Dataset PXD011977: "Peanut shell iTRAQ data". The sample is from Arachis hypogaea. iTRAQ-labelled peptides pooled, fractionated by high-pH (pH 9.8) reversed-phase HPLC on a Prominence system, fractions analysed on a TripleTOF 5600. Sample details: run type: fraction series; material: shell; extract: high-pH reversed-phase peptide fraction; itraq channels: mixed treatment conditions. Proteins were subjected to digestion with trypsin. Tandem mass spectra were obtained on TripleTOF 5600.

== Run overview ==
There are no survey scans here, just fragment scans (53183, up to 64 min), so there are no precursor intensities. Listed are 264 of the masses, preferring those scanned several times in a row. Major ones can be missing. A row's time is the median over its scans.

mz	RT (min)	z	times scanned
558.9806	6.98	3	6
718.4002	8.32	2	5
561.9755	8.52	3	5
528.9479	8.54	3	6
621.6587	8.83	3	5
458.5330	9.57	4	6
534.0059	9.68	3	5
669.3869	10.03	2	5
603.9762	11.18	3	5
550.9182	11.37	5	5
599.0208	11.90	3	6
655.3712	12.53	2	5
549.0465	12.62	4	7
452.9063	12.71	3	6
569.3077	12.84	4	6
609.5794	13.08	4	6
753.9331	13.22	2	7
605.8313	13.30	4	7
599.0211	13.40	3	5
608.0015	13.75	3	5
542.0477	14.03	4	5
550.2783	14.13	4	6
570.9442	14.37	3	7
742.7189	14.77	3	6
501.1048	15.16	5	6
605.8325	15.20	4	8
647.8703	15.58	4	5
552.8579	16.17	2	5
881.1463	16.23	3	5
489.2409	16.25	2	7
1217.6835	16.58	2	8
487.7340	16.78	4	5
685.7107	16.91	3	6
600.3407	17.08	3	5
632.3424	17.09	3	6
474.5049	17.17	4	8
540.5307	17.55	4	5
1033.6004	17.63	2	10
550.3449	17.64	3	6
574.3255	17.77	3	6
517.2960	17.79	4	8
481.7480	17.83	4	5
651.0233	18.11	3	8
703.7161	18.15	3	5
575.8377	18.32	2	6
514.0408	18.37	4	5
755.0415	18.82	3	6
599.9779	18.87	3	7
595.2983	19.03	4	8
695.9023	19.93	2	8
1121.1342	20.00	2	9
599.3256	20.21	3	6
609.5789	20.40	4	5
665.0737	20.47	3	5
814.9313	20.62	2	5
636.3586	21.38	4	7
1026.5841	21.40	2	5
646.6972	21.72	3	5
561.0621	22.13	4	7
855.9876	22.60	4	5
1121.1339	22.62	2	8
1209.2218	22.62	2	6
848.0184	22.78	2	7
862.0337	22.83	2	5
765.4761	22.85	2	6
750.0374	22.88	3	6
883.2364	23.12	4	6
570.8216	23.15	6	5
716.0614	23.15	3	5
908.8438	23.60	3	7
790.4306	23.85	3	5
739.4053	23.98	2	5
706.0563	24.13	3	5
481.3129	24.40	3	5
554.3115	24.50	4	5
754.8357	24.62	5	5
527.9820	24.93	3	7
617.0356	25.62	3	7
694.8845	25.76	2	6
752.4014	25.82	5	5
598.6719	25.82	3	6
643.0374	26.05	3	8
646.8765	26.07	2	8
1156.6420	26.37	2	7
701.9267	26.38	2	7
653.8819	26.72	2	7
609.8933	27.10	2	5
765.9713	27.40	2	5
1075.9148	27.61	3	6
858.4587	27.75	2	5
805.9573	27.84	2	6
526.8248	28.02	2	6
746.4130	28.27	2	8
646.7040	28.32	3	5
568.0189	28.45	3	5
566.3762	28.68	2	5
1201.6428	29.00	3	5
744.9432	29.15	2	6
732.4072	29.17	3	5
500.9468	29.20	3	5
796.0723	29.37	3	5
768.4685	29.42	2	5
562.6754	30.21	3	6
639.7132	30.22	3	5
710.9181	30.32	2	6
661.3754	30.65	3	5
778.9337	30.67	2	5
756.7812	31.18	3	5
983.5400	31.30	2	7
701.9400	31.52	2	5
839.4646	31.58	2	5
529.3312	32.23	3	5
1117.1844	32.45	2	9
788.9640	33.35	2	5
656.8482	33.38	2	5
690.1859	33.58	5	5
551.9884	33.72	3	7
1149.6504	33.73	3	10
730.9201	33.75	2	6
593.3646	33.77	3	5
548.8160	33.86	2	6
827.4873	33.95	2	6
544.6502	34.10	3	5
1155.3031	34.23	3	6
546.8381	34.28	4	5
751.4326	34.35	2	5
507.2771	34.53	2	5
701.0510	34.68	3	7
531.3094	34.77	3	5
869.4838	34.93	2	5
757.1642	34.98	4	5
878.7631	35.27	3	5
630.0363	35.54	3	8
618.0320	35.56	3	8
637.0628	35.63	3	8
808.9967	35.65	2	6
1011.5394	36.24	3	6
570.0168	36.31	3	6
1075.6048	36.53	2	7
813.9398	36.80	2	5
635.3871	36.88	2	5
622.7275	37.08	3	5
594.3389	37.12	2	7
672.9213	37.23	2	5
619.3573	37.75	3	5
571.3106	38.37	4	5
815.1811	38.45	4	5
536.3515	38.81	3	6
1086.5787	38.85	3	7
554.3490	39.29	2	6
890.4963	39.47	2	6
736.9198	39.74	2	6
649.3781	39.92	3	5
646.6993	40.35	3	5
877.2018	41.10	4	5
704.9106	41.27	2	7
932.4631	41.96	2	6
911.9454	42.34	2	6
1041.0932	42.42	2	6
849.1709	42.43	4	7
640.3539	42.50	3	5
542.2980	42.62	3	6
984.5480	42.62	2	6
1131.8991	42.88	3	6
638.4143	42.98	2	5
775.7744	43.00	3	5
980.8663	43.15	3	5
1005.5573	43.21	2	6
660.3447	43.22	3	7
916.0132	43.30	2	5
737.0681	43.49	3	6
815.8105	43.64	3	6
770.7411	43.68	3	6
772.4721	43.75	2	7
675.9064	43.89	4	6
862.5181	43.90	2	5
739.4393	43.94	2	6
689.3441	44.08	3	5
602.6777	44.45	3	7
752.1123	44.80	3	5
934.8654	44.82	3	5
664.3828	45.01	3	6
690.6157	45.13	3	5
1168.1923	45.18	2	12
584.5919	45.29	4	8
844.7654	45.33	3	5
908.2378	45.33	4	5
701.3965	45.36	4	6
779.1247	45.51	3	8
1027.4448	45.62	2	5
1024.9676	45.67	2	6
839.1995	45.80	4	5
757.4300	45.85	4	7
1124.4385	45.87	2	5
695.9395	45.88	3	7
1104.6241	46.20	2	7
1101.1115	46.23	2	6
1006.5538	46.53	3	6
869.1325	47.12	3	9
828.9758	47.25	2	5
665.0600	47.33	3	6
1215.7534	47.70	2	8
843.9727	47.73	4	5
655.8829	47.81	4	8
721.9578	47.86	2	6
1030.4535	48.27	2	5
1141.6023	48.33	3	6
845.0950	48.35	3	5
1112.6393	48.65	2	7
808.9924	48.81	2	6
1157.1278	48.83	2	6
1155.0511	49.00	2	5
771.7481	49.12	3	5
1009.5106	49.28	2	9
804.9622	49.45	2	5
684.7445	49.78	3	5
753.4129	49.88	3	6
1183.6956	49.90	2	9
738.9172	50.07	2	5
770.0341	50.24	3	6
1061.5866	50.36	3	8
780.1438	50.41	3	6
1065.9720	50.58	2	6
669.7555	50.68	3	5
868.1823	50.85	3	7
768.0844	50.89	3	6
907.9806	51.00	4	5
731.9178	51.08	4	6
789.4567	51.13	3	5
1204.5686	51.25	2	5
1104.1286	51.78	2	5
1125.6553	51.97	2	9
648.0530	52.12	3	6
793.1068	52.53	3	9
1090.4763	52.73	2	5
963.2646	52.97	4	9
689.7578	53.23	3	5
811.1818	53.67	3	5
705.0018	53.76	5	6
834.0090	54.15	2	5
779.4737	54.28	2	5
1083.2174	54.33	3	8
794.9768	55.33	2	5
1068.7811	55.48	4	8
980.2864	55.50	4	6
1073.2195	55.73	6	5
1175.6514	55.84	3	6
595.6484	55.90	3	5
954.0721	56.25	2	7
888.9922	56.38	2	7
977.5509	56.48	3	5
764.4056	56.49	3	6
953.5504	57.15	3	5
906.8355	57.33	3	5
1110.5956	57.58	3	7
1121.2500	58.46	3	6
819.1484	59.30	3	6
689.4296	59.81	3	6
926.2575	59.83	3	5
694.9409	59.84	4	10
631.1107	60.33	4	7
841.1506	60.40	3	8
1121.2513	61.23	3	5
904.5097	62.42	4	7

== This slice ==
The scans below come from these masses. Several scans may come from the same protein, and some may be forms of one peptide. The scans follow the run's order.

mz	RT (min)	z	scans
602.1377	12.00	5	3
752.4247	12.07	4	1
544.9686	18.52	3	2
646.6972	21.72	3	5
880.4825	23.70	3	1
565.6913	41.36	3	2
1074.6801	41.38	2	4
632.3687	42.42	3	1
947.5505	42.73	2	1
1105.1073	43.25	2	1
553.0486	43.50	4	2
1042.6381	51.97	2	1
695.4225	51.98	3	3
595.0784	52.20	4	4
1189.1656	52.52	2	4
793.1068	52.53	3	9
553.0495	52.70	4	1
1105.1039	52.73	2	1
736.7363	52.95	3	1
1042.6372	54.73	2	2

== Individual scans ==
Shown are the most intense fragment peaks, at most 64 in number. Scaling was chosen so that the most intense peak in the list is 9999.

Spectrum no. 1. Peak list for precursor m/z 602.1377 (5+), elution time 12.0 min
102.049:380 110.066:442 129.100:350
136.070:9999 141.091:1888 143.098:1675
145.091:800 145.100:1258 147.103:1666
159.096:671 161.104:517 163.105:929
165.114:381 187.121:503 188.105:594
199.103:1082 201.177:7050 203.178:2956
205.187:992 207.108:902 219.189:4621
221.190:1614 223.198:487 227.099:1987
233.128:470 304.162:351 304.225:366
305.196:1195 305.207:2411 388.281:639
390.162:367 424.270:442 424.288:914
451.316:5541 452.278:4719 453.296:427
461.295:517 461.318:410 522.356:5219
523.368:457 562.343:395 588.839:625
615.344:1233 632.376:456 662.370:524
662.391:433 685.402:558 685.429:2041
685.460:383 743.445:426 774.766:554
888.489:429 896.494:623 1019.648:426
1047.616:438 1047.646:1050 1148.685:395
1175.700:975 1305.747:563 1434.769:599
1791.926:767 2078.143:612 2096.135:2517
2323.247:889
Annotation: y1+ +K[+304.2054] = 451.316; y2+ +A = 522.356; y3+ +Y = 685.429; b1+ +[+304.2054]-F = 452.278; b2+ +Y = 615.344; b3+ +K[+304.2054] = 1047.646; b4++ +E = 588.839; b5+ +E = 1305.747; b6+ +E = 1434.769; b9+ +K[+304.2054]ND = 2096.135; b9-H2O+ = 2078.143; a1+ = 424.288; a3+ = 1019.648
Interpretation: [+304.2054]-FYK[+304.2054]EEEK[+304.2054]NDPEYAK[+304.2054] [99%]
From: Phosphoglycerate kinase (Ahy_B08g090732, A0A444Y0J8)

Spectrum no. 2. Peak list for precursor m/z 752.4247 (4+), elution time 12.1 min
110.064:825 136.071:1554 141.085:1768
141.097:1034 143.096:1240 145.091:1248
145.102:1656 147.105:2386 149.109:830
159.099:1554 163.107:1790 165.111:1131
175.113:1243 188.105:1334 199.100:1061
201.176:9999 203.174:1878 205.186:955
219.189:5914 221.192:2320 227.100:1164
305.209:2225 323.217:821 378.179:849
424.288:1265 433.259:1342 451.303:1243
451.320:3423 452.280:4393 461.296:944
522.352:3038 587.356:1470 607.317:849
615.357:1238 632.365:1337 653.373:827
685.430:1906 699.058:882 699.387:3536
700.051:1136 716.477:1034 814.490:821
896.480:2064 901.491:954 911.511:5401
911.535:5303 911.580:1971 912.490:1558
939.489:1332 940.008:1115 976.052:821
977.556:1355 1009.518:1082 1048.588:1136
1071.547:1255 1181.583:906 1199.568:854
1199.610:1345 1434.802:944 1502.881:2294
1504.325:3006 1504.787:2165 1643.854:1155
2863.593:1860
Same neutral mass as scan 1, at another charge and at about the same time. The peaks in common include that scan's b1+, y1+, y2+ and y3+.
Annotation: y1+ +K[+304.2054] = 451.320; y2+ +A = 522.352; y3+ +Y = 685.430; y5+ +PE = 911.511; b1+ +[+304.2054]-F = 452.280; b5++ = 653.373; b9++ = 1048.588; b9+++ = 699.387; y6-NH3+ = 1009.518; a1+ = 424.288; a2+ = 587.356
Interpretation: [+304.2054]-FYK[+304.2054]EEEK[+304.2054]NDPEYAK[+304.2054] [90%]
From: Phosphoglycerate kinase (Ahy_B08g090732, A0A444Y0J8)

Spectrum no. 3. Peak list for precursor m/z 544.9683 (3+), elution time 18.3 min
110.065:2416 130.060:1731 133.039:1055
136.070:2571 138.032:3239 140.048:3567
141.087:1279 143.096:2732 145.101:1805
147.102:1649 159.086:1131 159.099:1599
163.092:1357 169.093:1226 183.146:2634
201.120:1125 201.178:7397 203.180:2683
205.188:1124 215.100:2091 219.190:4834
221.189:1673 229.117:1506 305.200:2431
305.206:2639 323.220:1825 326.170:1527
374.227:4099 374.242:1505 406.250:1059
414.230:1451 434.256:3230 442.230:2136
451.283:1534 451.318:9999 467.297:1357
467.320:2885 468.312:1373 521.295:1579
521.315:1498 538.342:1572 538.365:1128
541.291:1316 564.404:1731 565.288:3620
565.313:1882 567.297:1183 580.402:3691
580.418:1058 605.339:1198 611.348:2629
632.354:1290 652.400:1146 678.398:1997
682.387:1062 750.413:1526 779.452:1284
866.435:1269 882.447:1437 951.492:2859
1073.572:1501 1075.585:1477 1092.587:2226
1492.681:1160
Annotation: y1+ +K[+304.2054] = 451.318; y2+ +S = 538.342; y3+ +N = 652.400; y5+ +DD = 882.447; y7+ +PL = 1092.587; b2+ +VD = 215.100; b4+ +LN = 442.230; b5+ +V = 541.291; y2-NH3+ = 521.315
Interpretation: VDLNVPLDDNSK[+304.2054] [99%]
From: Phosphoglycerate kinase (Ahy_B08g090732, A0A444Y0J8)

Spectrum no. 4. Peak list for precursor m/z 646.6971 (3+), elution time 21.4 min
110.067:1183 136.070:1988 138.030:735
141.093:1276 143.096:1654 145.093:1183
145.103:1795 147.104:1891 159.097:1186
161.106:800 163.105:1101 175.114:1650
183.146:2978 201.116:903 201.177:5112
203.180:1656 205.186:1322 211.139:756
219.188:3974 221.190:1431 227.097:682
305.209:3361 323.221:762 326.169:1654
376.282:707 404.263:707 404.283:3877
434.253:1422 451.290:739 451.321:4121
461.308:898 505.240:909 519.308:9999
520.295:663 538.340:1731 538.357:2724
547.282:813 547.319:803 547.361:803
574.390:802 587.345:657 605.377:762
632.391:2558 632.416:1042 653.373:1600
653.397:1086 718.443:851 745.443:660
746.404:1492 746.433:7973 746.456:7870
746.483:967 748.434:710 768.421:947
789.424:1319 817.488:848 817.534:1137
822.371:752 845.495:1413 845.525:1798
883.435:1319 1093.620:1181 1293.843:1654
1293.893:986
Annotation: y1+ +K[+304.2054] = 451.321; y2+ +S = 538.357; y3+ +N[+0.9840] = 653.373; y5+ +DD = 883.435; y7++ +PL = 547.282; b1+ +[+304.2054]-V = 404.283; b2+ +D = 519.308; b3+ +L = 632.391; b4+ +N = 746.433; b5+ +V = 845.495; a1+ = 376.282; a4+ = 718.443; int PLD = 326.169
Interpretation: [+304.2054]-VDLNVPLDDN[+0.9840]SK[+304.2054] [99%]
From: Phosphoglycerate kinase (Ahy_B08g090732, A0A444Y0J8)

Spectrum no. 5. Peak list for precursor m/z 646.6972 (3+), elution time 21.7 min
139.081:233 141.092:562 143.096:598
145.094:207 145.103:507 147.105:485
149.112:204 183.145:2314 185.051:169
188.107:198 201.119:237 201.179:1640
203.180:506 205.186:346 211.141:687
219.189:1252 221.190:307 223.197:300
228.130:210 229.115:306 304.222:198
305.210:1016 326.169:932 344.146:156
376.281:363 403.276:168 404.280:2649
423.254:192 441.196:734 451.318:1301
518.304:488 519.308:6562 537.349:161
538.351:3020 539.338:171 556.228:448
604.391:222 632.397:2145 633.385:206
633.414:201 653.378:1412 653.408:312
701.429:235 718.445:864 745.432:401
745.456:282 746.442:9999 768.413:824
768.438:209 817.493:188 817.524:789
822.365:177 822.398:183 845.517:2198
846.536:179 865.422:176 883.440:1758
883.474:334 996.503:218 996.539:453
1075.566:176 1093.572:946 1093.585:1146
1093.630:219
Same precursor as scan 4 and at about the same time. Recurring here: that scan's b1+, b2+, b3+, b4+, y1+, y2+, y3+ and y5+.
Annotation: y1+ +K[+304.2054] = 451.318; y2+ +S = 538.351; y3+ +N[+0.9840] = 653.378; y4+ +D = 768.413; y5+ +D = 883.440; y6+ +L = 996.503; y7+ +P = 1093.572; b1+ +[+304.2054]-V = 404.280; b2+ +D = 519.308; b3+ +L = 632.397; b4+ +N = 746.442; b5+ +V = 845.517; y5-H2O+ = 865.422; y7-H2O+ = 1075.566; a1+ = 376.281; a3+ = 604.391; a4+ = 718.445; int PLD = 326.169; int LDD = 344.146; int PLDD = 441.196; int PLDDN[+0.9840] = 556.228
Interpretation: [+304.2054]-VDLNVPLDDN[+0.9840]SK[+304.2054] [99%]
From: Phosphoglycerate kinase (Ahy_B08g090732, A0A444Y0J8)

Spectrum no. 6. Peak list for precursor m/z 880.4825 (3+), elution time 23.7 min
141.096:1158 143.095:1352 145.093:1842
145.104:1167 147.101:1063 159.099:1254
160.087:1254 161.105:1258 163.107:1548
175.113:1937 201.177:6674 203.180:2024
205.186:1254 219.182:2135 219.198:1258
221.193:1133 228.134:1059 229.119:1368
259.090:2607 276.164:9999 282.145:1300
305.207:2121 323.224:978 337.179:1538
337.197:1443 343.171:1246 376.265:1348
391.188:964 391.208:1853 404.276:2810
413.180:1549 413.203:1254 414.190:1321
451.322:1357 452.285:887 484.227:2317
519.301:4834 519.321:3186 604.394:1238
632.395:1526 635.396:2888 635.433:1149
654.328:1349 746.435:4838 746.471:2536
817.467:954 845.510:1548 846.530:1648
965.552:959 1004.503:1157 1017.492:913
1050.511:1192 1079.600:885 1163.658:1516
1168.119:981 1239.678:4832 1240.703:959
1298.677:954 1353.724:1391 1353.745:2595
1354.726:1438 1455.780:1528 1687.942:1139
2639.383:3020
Compared with scan 5, this peptide measures about 701.36 Da heavier. Shared peaks include that scan's b1+, b2+, b3+, b4+ and b5+. Shifted by that mass: that scan's y3+ to 1354.726 (y9+ here).
Annotation: y2+ +TR = 276.164; y3+ +D = 391.188; y8+ = 1239.678; y9+ +N[+0.9840] = 1354.726; y15++ = 1004.503; b1+ +[+304.2054]-V = 404.276; b2+ +D = 519.301; b3+ +L = 632.395; b4+ +N = 746.435; b5+ +V = 845.510; a3+ = 604.394; parent+ = 2639.383
Interpretation: [+304.2054]-VDLNVPLDDN[+0.9840]SK[+304.2054]ITDDTR [50%] or [+304.2054]-VDLNVPLDDNSK[+304.2054]ITDDTR isolated at M+1 [30%]
The 1 Da shift has two readings: isotope or deamidation.
From: Phosphoglycerate kinase (Ahy_B08g090732, A0A444Y0J8), if the peptide is right

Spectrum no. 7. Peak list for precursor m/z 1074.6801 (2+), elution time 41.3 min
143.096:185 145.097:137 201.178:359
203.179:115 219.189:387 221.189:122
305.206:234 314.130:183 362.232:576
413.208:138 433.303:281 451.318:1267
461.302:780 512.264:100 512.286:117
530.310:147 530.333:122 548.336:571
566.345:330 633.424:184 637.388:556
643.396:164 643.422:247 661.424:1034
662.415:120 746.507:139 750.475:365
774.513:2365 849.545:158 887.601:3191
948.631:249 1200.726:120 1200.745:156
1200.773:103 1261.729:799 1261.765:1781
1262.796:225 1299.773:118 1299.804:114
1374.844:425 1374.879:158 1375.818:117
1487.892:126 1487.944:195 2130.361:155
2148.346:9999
Annotation: y1+ +K[+304.2054] = 451.318; y2+ +D = 566.345; y3+ +A = 637.388; y4+ +I = 750.475; y5+ +V = 849.545; y9+ = 1261.729; y11+ +LL = 1487.892; b1+ +[+304.2054]-G = 362.232; b2+ +V = 461.302; b3+ +S = 548.336; b4+ +L = 661.424; b5+ +L = 774.513; b6+ +L = 887.601; b9+ +PTD = 1200.726; b10+ +V = 1299.773; b3-H2O+ = 530.333; b4-H2O+ = 643.396; a2+ = 433.303; a4+ = 633.424; a5+ = 746.507
Interpretation: [+304.2054]-GVSLLLPTDVVIADK[+304.2054] [99%]
From: Phosphoglycerate kinase (Ahy_B08g090732, A0A444Y0J8)

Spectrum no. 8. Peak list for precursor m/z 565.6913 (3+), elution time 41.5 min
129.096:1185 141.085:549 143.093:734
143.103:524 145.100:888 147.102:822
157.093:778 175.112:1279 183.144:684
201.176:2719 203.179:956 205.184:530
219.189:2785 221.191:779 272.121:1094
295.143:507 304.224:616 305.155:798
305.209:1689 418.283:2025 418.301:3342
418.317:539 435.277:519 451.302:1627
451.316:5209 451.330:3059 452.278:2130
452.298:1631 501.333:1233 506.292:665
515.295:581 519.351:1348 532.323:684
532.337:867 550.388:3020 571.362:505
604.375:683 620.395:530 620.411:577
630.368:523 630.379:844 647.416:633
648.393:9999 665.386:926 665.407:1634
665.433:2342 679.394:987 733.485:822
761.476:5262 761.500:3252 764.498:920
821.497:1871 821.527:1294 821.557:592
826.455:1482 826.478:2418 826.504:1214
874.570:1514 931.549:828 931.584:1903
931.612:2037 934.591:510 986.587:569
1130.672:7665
Annotation: y1+ +K[+304.2054] = 451.316; y2+ +V = 550.388; y3+ +D = 665.407; y4+ +V = 764.498; y5+ +G = 821.497; y6+ +L = 934.591; b1+ +[+304.2054]-L = 418.301; b2+ +T = 519.351; b3+ +E = 648.393; b4+ +L = 761.476; b5+ +L = 874.570; b6+ +G = 931.584; y3-H2O+ = 647.416; b2-H2O+ = 501.333; b3-H2O+ = 630.379; a3+ = 620.395; a4+ = 733.485
Interpretation: [+304.2054]-LTELLGVDVK[+304.2054] [99%]
From: Phosphoglycerate kinase (Ahy_B08g090732, A0A444Y0J8)

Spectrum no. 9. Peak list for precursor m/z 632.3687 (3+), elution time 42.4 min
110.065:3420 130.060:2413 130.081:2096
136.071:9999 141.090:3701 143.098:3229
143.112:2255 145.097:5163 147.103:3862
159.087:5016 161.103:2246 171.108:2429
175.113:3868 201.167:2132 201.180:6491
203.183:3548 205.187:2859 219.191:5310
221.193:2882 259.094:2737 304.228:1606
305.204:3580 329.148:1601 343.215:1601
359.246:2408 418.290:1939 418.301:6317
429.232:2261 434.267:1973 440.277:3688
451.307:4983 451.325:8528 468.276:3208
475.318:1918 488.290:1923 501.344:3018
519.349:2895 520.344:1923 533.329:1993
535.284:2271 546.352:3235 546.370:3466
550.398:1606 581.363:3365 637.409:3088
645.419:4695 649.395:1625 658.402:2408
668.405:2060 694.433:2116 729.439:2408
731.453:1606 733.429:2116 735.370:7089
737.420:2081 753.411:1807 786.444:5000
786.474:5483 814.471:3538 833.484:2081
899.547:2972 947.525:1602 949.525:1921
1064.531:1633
Annotation: y3+ +LAR = 359.246; y4+ +E = 488.290; y6+ +AV = 658.402; y7+ +A = 729.439; y8+ +G = 786.444; y9+ +I = 899.547; b1+ +[+304.2054]-L = 418.301; b2+ +T = 519.349; b2-H2O+ = 501.344; b5-H2O+ = 814.471
Interpretation: [+304.2054]-LTPDTYIGAAVELAR isolated at M+1 [90%]
From: Adenylosuccinate lyase (Ahy_B08g091009, A0A444Y1C4)

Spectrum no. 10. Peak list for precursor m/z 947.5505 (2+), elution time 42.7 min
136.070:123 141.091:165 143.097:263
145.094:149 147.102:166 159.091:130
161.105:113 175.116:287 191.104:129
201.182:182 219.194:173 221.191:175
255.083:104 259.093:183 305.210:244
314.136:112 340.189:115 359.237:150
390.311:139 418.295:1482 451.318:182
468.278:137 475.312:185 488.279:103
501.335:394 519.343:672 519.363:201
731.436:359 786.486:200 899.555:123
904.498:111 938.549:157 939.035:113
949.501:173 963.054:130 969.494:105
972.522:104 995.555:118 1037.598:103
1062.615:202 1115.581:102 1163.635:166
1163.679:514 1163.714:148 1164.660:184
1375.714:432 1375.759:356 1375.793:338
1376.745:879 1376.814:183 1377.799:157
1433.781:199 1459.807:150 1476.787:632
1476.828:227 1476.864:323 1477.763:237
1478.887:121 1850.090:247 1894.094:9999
Annotation: y1+ +R = 175.116; y3+ +LA = 359.237; y4+ +E = 488.279; y11+ = 1163.635; y13+ +PD = 1375.714; y14+ +T = 1476.787; b1+ +[+304.2054]-L = 418.295; b2+ +T = 519.343; b4+ +PD = 731.436; b2-H2O+ = 501.335; parent-NH3++ = 939.035; int TPD = 314.136; intact tag = 305.210
Interpretation: [+304.2054]-LTPDTYIGAAVELAR [99%]
From: Adenylosuccinate lyase (Ahy_B08g091009, A0A444Y1C4)

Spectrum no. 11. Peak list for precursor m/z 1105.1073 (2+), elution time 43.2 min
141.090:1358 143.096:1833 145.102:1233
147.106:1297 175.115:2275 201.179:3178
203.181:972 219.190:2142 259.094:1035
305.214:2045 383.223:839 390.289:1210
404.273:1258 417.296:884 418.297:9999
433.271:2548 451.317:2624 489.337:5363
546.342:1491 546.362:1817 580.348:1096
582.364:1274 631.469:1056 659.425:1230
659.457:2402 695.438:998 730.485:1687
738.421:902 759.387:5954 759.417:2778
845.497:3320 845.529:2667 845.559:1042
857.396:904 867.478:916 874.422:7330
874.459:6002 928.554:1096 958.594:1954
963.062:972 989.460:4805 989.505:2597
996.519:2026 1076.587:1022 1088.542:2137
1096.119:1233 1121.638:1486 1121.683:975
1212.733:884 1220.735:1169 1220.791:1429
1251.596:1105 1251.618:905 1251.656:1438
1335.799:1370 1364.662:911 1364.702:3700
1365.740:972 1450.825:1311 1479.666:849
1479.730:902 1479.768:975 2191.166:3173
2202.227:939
Annotation: y3+ +AHR = 383.223; y7+ = 759.387; y8+ +D = 874.422; y9+ +N[+0.9840] = 989.460; y11+ +YV = 1251.596; y12+ +L = 1364.662; y13+ +D = 1479.666; b1+ +[+304.2054]-L = 418.297; b2+ +A = 489.337; b3+ +G = 546.362; b5+ +LA = 730.485; b6+ +D = 845.497; b7+ +L = 958.594; b8+ +Y = 1121.638; b9+ +V = 1220.735; y8-NH3+ = 857.396; intact tag = 305.214
Interpretation: [+304.2054]-LAGLADLYVN[+0.9840]DAFGTAHR [99%]
From: Phosphoglycerate kinase (Ahy_B08g090732, A0A444Y0J8)

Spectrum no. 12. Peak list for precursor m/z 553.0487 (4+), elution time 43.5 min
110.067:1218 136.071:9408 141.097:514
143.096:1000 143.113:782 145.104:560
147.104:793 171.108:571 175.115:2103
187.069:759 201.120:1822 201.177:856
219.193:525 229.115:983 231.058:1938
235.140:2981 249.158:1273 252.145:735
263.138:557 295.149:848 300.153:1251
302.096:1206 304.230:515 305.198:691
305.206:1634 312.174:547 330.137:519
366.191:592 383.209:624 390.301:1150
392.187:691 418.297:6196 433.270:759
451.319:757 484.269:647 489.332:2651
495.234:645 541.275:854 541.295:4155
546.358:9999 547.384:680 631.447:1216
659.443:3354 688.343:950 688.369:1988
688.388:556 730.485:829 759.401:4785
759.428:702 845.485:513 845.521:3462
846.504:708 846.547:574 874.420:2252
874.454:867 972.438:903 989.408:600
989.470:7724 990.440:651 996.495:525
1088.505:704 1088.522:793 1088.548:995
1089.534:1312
The same neutral mass as scan 11, at another charge and at about the same time. Shared peaks include that scan's b1+, b2+, b3+, b5+, y7+ and y8+.
Annotation: y2+ +HR = 312.174; y3+ +A = 383.209; y4+ +T = 484.269; y5+ +G = 541.275; y6+ +F = 688.343; y7+ +A = 759.401; y8+ +D = 874.420; y9++ +N[+0.9840] = 495.234; y10+ +V = 1088.505; b1+ +[+304.2054]-L = 418.297; b2+ +A = 489.332; b3+ +G = 546.358; b4+ +L = 659.443; b5+ +A = 730.485; y2-NH3+ = 295.149; y3-NH3+ = 366.191; a1+ = 390.301; a4+ = 631.447; int N[+0.9840]DA = 302.096
Interpretation: [+304.2054]-LAGLADLYVN[+0.9840]DAFGTAHR [90%] or [+304.2054]-LAGLADLYVNDAFGTAHR isolated at M+1 [5%]
The 1 Da shift has two readings: isotope or deamidation.
From: Phosphoglycerate kinase (Ahy_B08g090732, A0A444Y0J8)

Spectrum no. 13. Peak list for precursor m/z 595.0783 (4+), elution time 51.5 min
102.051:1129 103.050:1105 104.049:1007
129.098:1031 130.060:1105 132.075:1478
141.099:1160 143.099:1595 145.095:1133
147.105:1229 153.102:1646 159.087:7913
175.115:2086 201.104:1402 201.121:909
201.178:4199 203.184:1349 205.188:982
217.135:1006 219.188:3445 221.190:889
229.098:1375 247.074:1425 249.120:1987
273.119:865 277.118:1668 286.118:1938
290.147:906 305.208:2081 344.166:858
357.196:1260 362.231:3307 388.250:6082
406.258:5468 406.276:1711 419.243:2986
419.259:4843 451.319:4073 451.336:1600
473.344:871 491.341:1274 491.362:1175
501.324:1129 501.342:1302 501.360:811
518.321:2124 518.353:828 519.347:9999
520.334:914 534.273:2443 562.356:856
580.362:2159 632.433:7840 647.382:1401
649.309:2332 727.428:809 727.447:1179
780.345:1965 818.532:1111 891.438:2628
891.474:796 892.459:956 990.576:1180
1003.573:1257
Annotation: y1+ +K[+304.2054] = 451.319; y2+ +E = 580.362; y3+ +F = 727.428; b1+ +[+304.2054]-T = 406.258; b2+ +I = 519.347; b3+ +I = 632.433; b6+ +WN[+0.9840]G = 990.576; y2-H2O+ = 562.356; b2-H2O+ = 501.342; a2+ = 491.341
Interpretation: [+304.2054]-TIIWN[+0.9840]GPMGVFEFEK[+304.2054] [85%] or [+304.2054]-TIIWNGPMGVFEFEK[+304.2054] isolated at M+1 [5%]
The 1 Da shift has two readings: isotope or deamidation.
From: Phosphoglycerate kinase (Ahy_B08g090732, A0A444Y0J8)

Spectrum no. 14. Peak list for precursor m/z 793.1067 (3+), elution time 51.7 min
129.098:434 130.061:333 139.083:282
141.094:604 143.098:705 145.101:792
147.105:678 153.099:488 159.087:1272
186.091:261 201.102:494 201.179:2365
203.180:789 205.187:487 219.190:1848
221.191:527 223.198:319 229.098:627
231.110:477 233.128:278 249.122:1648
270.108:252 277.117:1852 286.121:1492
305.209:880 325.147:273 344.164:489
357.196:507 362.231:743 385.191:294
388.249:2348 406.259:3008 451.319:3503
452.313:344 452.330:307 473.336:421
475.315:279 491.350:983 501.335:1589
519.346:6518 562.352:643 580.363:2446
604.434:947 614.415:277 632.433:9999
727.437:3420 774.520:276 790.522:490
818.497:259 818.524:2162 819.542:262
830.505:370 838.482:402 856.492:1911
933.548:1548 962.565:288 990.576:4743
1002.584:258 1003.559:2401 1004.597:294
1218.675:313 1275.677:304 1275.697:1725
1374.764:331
The same neutral mass as scan 13, in a different charge state and at about the same time. Shared peaks include that scan's b1+, b2+, b3+, b6+, y1+, y2+ and y3+.
Annotation: y1+ +K[+304.2054] = 451.319; y2+ +E = 580.363; y3+ +F = 727.437; y4+ +E = 856.492; y5+ +F = 1003.559; b1+ +[+304.2054]-T = 406.259; b2+ +I = 519.346; b3+ +I = 632.433; b4+ +W = 818.497; b5+ +N[+0.9840] = 933.548; b6+ +G = 990.576; b8+ +PM = 1218.675; b9+ +G = 1275.677; b10+ +V = 1374.764; y2-H2O+ = 562.352; y4-H2O+ = 838.482; b2-H2O+ = 501.335; b3-H2O+ = 614.415; a2+ = 491.350; a3+ = 604.434; a4+ = 790.522; a6+ = 962.565; int N[+0.9840]GP = 270.108; int GPM = 286.121; int PMGV = 385.191
Interpretation: [+304.2054]-TIIWN[+0.9840]GPMGVFEFEK[+304.2054] [99%]
From: Phosphoglycerate kinase (Ahy_B08g090732, A0A444Y0J8)

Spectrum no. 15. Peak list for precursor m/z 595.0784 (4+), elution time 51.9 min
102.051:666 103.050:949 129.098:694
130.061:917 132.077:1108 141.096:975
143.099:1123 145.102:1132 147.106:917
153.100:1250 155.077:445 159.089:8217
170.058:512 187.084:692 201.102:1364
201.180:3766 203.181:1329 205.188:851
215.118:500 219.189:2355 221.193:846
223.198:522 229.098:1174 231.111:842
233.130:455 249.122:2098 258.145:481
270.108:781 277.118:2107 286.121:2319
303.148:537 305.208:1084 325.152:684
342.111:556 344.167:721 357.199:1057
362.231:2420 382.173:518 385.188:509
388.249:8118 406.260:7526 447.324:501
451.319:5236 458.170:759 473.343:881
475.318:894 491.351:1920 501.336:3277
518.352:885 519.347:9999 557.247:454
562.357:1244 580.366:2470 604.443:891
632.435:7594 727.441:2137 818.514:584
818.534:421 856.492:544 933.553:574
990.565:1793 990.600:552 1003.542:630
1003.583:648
Same precursor as scan 13 and at about the same time. Shared peaks include scan 13's b1+, b2+, b3+, b6+, y1+, y2+ and y3+.
Annotation: y1+ +K[+304.2054] = 451.319; y2+ +E = 580.366; y3+ +F = 727.441; y4+ +E = 856.492; y5+ +F = 1003.542; b1+ +[+304.2054]-T = 406.260; b2+ +I = 519.347; b3+ +I = 632.435; b4+ +W = 818.514; b5+ +N[+0.9840] = 933.553; b6+ +G = 990.565; y2-H2O+ = 562.357; b2-H2O+ = 501.336; a2+ = 491.351; a3+ = 604.443; int N[+0.9840]GP = 270.108
Interpretation: [+304.2054]-TIIWN[+0.9840]GPMGVFEFEK[+304.2054] [98%]
From: Phosphoglycerate kinase (Ahy_B08g090732, A0A444Y0J8)

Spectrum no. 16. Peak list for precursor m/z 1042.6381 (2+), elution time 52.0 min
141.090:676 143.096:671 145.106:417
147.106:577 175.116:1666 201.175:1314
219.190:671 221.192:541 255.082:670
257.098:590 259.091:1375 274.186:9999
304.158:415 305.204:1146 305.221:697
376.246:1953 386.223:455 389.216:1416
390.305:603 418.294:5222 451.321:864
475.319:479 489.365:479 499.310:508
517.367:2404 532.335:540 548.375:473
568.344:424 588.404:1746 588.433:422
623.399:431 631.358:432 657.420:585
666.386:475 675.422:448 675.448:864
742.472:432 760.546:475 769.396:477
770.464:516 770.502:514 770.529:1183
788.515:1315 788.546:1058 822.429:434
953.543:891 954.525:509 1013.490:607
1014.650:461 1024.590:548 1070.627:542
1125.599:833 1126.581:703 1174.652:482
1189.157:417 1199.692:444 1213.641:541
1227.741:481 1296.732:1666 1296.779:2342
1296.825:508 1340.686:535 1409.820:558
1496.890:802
Annotation: y1+ +R = 175.116; y2+ +V = 274.186; y3+ +N[+0.9840] = 389.216; y10+ = 1070.627; y12+ +PE = 1296.732; y13+ +L = 1409.820; b1+ +[+304.2054]-L = 418.294; b2+ +V = 517.367; b3+ +A = 588.404; b4+ +S = 675.422; b5+ +L = 788.515; b10+ = 1227.741; b4-H2O+ = 657.420; b5-H2O+ = 770.502; a1+ = 390.305; a2+ = 489.365
Interpretation: [+304.2054]-LVASLPEGGVLLLEN[+0.9840]VR [99%]
From: Phosphoglycerate kinase (Ahy_B08g090732, A0A444Y0J8)

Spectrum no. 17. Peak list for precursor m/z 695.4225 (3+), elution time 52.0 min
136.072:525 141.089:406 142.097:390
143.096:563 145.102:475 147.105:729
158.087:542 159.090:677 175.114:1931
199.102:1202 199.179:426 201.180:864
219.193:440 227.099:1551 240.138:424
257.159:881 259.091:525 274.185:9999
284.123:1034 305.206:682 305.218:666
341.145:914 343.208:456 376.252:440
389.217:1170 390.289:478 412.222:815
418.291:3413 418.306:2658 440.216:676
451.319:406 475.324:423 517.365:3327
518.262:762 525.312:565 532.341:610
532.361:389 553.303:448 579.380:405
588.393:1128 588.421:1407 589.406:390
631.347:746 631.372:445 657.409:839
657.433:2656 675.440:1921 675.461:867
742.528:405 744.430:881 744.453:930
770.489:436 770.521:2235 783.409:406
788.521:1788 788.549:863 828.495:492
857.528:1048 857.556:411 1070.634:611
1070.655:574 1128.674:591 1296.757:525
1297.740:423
The same neutral mass as scan 16, at another charge and at about the same time. Recurring here: that scan's b1+, b2+, b3+, b5+, y2+, y3+ and y10+.
Annotation: y2+ +VR = 274.185; y3+ +N[+0.9840] = 389.217; y4+ +E = 518.262; y5+ +L = 631.347; y6+ +L = 744.430; y7+ +L = 857.528; y10+ +GGV = 1070.634; b1+ +[+304.2054]-L = 418.291; b2+ +V = 517.365; b3+ +A = 588.393; b4+ +S = 675.440; b5+ +L = 788.521; b9+ = 1128.674; y2-NH3+ = 257.159; b4-H2O+ = 657.433; b5-H2O+ = 770.521; int PEGG = 341.145; int PEGGV = 440.216; int PEGGVL = 553.303
Interpretation: [+304.2054]-LVASLPEGGVLLLEN[+0.9840]VR [99%]
From: Phosphoglycerate kinase (Ahy_B08g090732, A0A444Y0J8)

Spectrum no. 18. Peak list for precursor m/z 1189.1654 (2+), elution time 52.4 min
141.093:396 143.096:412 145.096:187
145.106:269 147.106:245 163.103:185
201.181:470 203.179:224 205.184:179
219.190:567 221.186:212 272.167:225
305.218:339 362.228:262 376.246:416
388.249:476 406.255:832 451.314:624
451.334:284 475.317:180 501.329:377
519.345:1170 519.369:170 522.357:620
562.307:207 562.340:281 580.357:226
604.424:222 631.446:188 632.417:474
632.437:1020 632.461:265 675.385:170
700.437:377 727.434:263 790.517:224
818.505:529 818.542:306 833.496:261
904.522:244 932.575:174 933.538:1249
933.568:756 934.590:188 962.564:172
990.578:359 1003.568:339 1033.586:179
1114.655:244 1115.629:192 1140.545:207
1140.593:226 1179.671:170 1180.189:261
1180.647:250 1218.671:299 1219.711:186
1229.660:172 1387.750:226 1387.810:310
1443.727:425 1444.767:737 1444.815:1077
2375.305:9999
The same neutral mass as scan 14, in a different charge state. Shared peaks include that scan's b2+, b3+, b4+, b5+, b8+, y1+, y2+ and y3+.
Annotation: y1+ +K[+304.2054] = 451.314; y2+ +E = 580.357; y3+ +F = 727.434; y9+ = 1387.750; y10+ +G = 1444.767; b1+ +[+304.2054]-T = 406.255; b2+ +I = 519.345; b3+ +I = 632.437; b4+ +W = 818.505; b5+ +N[+0.9840] = 933.538; b8+ +GPM = 1218.671; y2-H2O+ = 562.340; b2-H2O+ = 501.329; a3+ = 604.424; a4+ = 790.517; parent-NH3++ = 1180.647
Interpretation: [+304.2054]-TIIWN[+0.9840]GPMGVFEFEK[+304.2054] [99%]
From: Phosphoglycerate kinase (Ahy_B08g090732, A0A444Y0J8)

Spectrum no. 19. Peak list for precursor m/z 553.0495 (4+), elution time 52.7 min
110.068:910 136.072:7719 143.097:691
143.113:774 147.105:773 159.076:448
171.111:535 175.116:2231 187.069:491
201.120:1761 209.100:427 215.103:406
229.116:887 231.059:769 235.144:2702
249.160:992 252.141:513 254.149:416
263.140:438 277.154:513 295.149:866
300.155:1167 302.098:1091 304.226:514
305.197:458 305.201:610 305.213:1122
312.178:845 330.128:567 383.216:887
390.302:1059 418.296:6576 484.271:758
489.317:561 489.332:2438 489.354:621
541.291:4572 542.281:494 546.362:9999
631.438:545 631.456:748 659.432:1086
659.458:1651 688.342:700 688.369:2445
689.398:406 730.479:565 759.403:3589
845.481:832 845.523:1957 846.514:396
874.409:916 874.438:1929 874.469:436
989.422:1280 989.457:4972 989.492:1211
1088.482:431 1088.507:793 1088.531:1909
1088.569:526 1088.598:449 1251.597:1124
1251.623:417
The same precursor as scan 12, but 9 min later. The peaks in common include scan 12's b5+, y2+, y3+, y4+, y6+, y7+, y8+ and y10+.
Annotation: y1+ +R = 175.116; y2+ +H = 312.178; y3+ +A = 383.216; y4+ +T = 484.271; y5+ +G = 541.291; y6+ +F = 688.342; y7+ +A = 759.403; y8+ +D = 874.409; y9+ +N[+0.9840] = 989.457; y10+ +V = 1088.507; y11+ +Y = 1251.597; b1+ +[+304.2054]-L = 418.296; b2+ +A = 489.332; b3+ +G = 546.362; b4+ +L = 659.432; b5+ +A = 730.479; y2-NH3+ = 295.149; a1+ = 390.302; int GT = 159.076; int VN[+0.9840] = 215.103; int DL = 229.116; int N[+0.9840]D = 231.059; int YV-CO = 235.144; int LY-CO = 249.160; int YV = 263.140; int LY = 277.154; int LAD = 300.155; int N[+0.9840]DA = 302.098; int VN[+0.9840]D = 330.128; intact tag = 305.213
Interpretation: [+304.2054]-LAGLADLYVN[+0.9840]DAFGTAHR [98%]
From: Phosphoglycerate kinase (Ahy_B08g090732, A0A444Y0J8)

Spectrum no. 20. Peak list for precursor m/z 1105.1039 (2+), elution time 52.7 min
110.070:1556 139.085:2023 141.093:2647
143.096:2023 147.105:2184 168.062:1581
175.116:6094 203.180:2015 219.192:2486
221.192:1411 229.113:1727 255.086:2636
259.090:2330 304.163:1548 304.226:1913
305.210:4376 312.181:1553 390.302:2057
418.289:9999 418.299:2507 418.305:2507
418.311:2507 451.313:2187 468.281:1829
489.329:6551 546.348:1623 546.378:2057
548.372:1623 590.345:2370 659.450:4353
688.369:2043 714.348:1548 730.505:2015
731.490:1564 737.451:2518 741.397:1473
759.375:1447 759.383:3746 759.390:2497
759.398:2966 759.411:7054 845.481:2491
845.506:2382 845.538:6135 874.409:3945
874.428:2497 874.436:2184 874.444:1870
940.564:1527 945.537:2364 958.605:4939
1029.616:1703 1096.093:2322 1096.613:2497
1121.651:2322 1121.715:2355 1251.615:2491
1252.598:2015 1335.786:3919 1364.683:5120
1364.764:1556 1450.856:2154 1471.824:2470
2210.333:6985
The same precursor as scan 11, but 9 min later. Shared peaks include that scan's b1+, b2+, b6+, b7+, b8+, y7+, y8+ and y12+.
Annotation: y1+ +R = 175.116; y2+ +H = 312.181; y7+ = 759.390; y8+ +D = 874.409; y12+ = 1364.683; b1+ +[+304.2054]-L = 418.299; b2+ +A = 489.329; b3+ +G = 546.348; b4+ +L = 659.450; b6+ +AD = 845.506; b7+ +L = 958.605; b8+ +Y = 1121.651; b7-H2O+ = 940.564; a1+ = 390.302; parent-H2O++ = 1096.093; imm(H) = 110.070
Interpretation: [+304.2054]-LAGLADLYVN[+0.9840]DAFGTAHR [85%] or [+304.2054]-LAGLADLYVNDAFGTAHR isolated at M+1 [10%]
The 1 Da shift has two readings: isotope or deamidation.
From: Phosphoglycerate kinase (Ahy_B08g090732, A0A444Y0J8)

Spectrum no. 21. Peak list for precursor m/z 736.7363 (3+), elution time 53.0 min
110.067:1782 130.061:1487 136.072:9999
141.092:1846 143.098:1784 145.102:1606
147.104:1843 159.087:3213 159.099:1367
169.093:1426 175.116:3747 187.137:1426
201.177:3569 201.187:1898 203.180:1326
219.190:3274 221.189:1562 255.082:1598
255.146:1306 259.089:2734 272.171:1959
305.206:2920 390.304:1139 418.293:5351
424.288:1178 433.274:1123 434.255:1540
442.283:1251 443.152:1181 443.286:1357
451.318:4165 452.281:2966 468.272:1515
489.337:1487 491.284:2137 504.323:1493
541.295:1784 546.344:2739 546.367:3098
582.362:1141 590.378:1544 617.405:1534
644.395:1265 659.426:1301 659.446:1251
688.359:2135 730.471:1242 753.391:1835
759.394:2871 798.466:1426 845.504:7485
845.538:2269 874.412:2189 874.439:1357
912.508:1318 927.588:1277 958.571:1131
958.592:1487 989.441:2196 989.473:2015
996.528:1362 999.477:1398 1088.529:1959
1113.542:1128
Against scan 12, the neutral mass is about 0.98 Da lighter. Recurring here: that scan's b1+, b2+, b4+, b5+, y6+, y7+ and y8+.
Annotation: y1+ +R = 175.116; y5+ = 541.295; y6+ +F = 688.359; y7+ +A = 759.394; y8+ +D = 874.412; b1+ +[+304.2054]-L = 418.293; b2+ +A = 489.337; b4+ +GL = 659.446; b5+ +A = 730.471; b6+ +D = 845.504; b7+ +L = 958.592; a1+ = 390.304
Interpretation: [+304.2054]-LAGLADLYVNDAFGTAHR [99%]
From: Phosphoglycerate kinase (Ahy_B08g090732, A0A444Y0J8)

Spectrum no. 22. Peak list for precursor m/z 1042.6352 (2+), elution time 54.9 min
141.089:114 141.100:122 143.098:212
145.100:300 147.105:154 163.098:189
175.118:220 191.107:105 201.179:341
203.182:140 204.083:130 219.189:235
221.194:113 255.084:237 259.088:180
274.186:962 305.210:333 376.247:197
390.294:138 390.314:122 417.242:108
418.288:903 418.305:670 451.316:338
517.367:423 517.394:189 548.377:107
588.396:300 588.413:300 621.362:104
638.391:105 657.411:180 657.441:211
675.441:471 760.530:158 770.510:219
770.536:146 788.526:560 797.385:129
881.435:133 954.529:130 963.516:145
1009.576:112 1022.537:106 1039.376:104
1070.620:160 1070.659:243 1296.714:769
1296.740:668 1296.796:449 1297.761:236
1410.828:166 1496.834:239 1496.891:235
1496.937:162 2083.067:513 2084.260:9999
The same precursor as scan 16, but 3 min later. The peaks in common include that scan's b1+, b2+, b3+, b5+, y1+, y2+, y10+ and y12+.
Annotation: y1+ +R = 175.118; y2+ +V = 274.186; y10+ = 1070.620; y12+ +PE = 1296.714; y14+ +SL = 1496.834; b1+ +[+304.2054]-L = 418.305; b2+ +V = 517.367; b3+ +A = 588.396; b4+ +S = 675.441; b5+ +L = 788.526; b4-H2O+ = 657.411; b5-H2O+ = 770.510; a1+ = 390.294; intact tag = 305.210
Interpretation: [+304.2054]-LVASLPEGGVLLLEN[+0.9840]VR [90%]
From: Phosphoglycerate kinase (Ahy_B08g090732, A0A444Y0J8)

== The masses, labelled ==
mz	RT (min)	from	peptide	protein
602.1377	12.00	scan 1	[+304.2054]-FYK[+304.2054]EEEK[+304.2054]NDPEYAK[+304.2054]	Phosphoglycerate kinase (A0A444Y0J8)
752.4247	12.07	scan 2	[+304.2054]-FYK[+304.2054]EEEK[+304.2054]NDPEYAK[+304.2054]	Phosphoglycerate kinase (A0A444Y0J8)
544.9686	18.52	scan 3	VDLNVPLDDNSK[+304.2054]	Phosphoglycerate kinase (A0A444Y0J8)
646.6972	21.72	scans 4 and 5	[+304.2054]-VDLNVPLDDN[+0.9840]SK[+304.2054]	Phosphoglycerate kinase (A0A444Y0J8)
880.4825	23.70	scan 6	[+304.2054]-VDLNVPLDDN[+0.9840]SK[+304.2054]ITDDTR (uncertain)	Phosphoglycerate kinase (A0A444Y0J8), if the peptide is right
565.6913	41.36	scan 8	[+304.2054]-LTELLGVDVK[+304.2054]	Phosphoglycerate kinase (A0A444Y0J8)
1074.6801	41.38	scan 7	[+304.2054]-GVSLLLPTDVVIADK[+304.2054]	Phosphoglycerate kinase (A0A444Y0J8)
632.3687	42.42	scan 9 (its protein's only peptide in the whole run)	[+304.2054]-LTPDTYIGAAVELAR isolated at M+1	Adenylosuccinate lyase (A0A444Y1C4) (rests on one peptide)
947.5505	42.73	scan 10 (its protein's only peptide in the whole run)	[+304.2054]-LTPDTYIGAAVELAR	Adenylosuccinate lyase (A0A444Y1C4) (rests on one peptide)
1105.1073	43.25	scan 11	[+304.2054]-LAGLADLYVN[+0.9840]DAFGTAHR	Phosphoglycerate kinase (A0A444Y0J8)
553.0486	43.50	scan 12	[+304.2054]-LAGLADLYVN[+0.9840]DAFGTAHR	Phosphoglycerate kinase (A0A444Y0J8)
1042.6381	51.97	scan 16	[+304.2054]-LVASLPEGGVLLLEN[+0.9840]VR	Phosphoglycerate kinase (A0A444Y0J8)
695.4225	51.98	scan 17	[+304.2054]-LVASLPEGGVLLLEN[+0.9840]VR	Phosphoglycerate kinase (A0A444Y0J8)
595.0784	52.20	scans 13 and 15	[+304.2054]-TIIWN[+0.9840]GPMGVFEFEK[+304.2054]	Phosphoglycerate kinase (A0A444Y0J8)
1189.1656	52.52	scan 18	[+304.2054]-TIIWN[+0.9840]GPMGVFEFEK[+304.2054]	Phosphoglycerate kinase (A0A444Y0J8)
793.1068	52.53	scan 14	[+304.2054]-TIIWN[+0.9840]GPMGVFEFEK[+304.2054]	Phosphoglycerate kinase (A0A444Y0J8)
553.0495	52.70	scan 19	[+304.2054]-LAGLADLYVN[+0.9840]DAFGTAHR	Phosphoglycerate kinase (A0A444Y0J8)
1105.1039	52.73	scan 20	[+304.2054]-LAGLADLYVN[+0.9840]DAFGTAHR	Phosphoglycerate kinase (A0A444Y0J8)
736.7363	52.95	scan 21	[+304.2054]-LAGLADLYVNDAFGTAHR	Phosphoglycerate kinase (A0A444Y0J8)
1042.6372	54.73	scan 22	[+304.2054]-LVASLPEGGVLLLEN[+0.9840]VR	Phosphoglycerate kinase (A0A444Y0J8)

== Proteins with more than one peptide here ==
- Scans 1, 2, 3, 4, 5, 7, 8, 11, 12, 13, 14, 15, 16, 17, 18, 19, 20, 21 and 22: 7 peptides of Phosphoglycerate kinase (Ahy_B08g090732, A0A444Y0J8). These scans cover residues 24-35, 84-93, 106-136, 138-155, 262-276 and 344-358 of its 428 residues. Scan 6 may belong here too.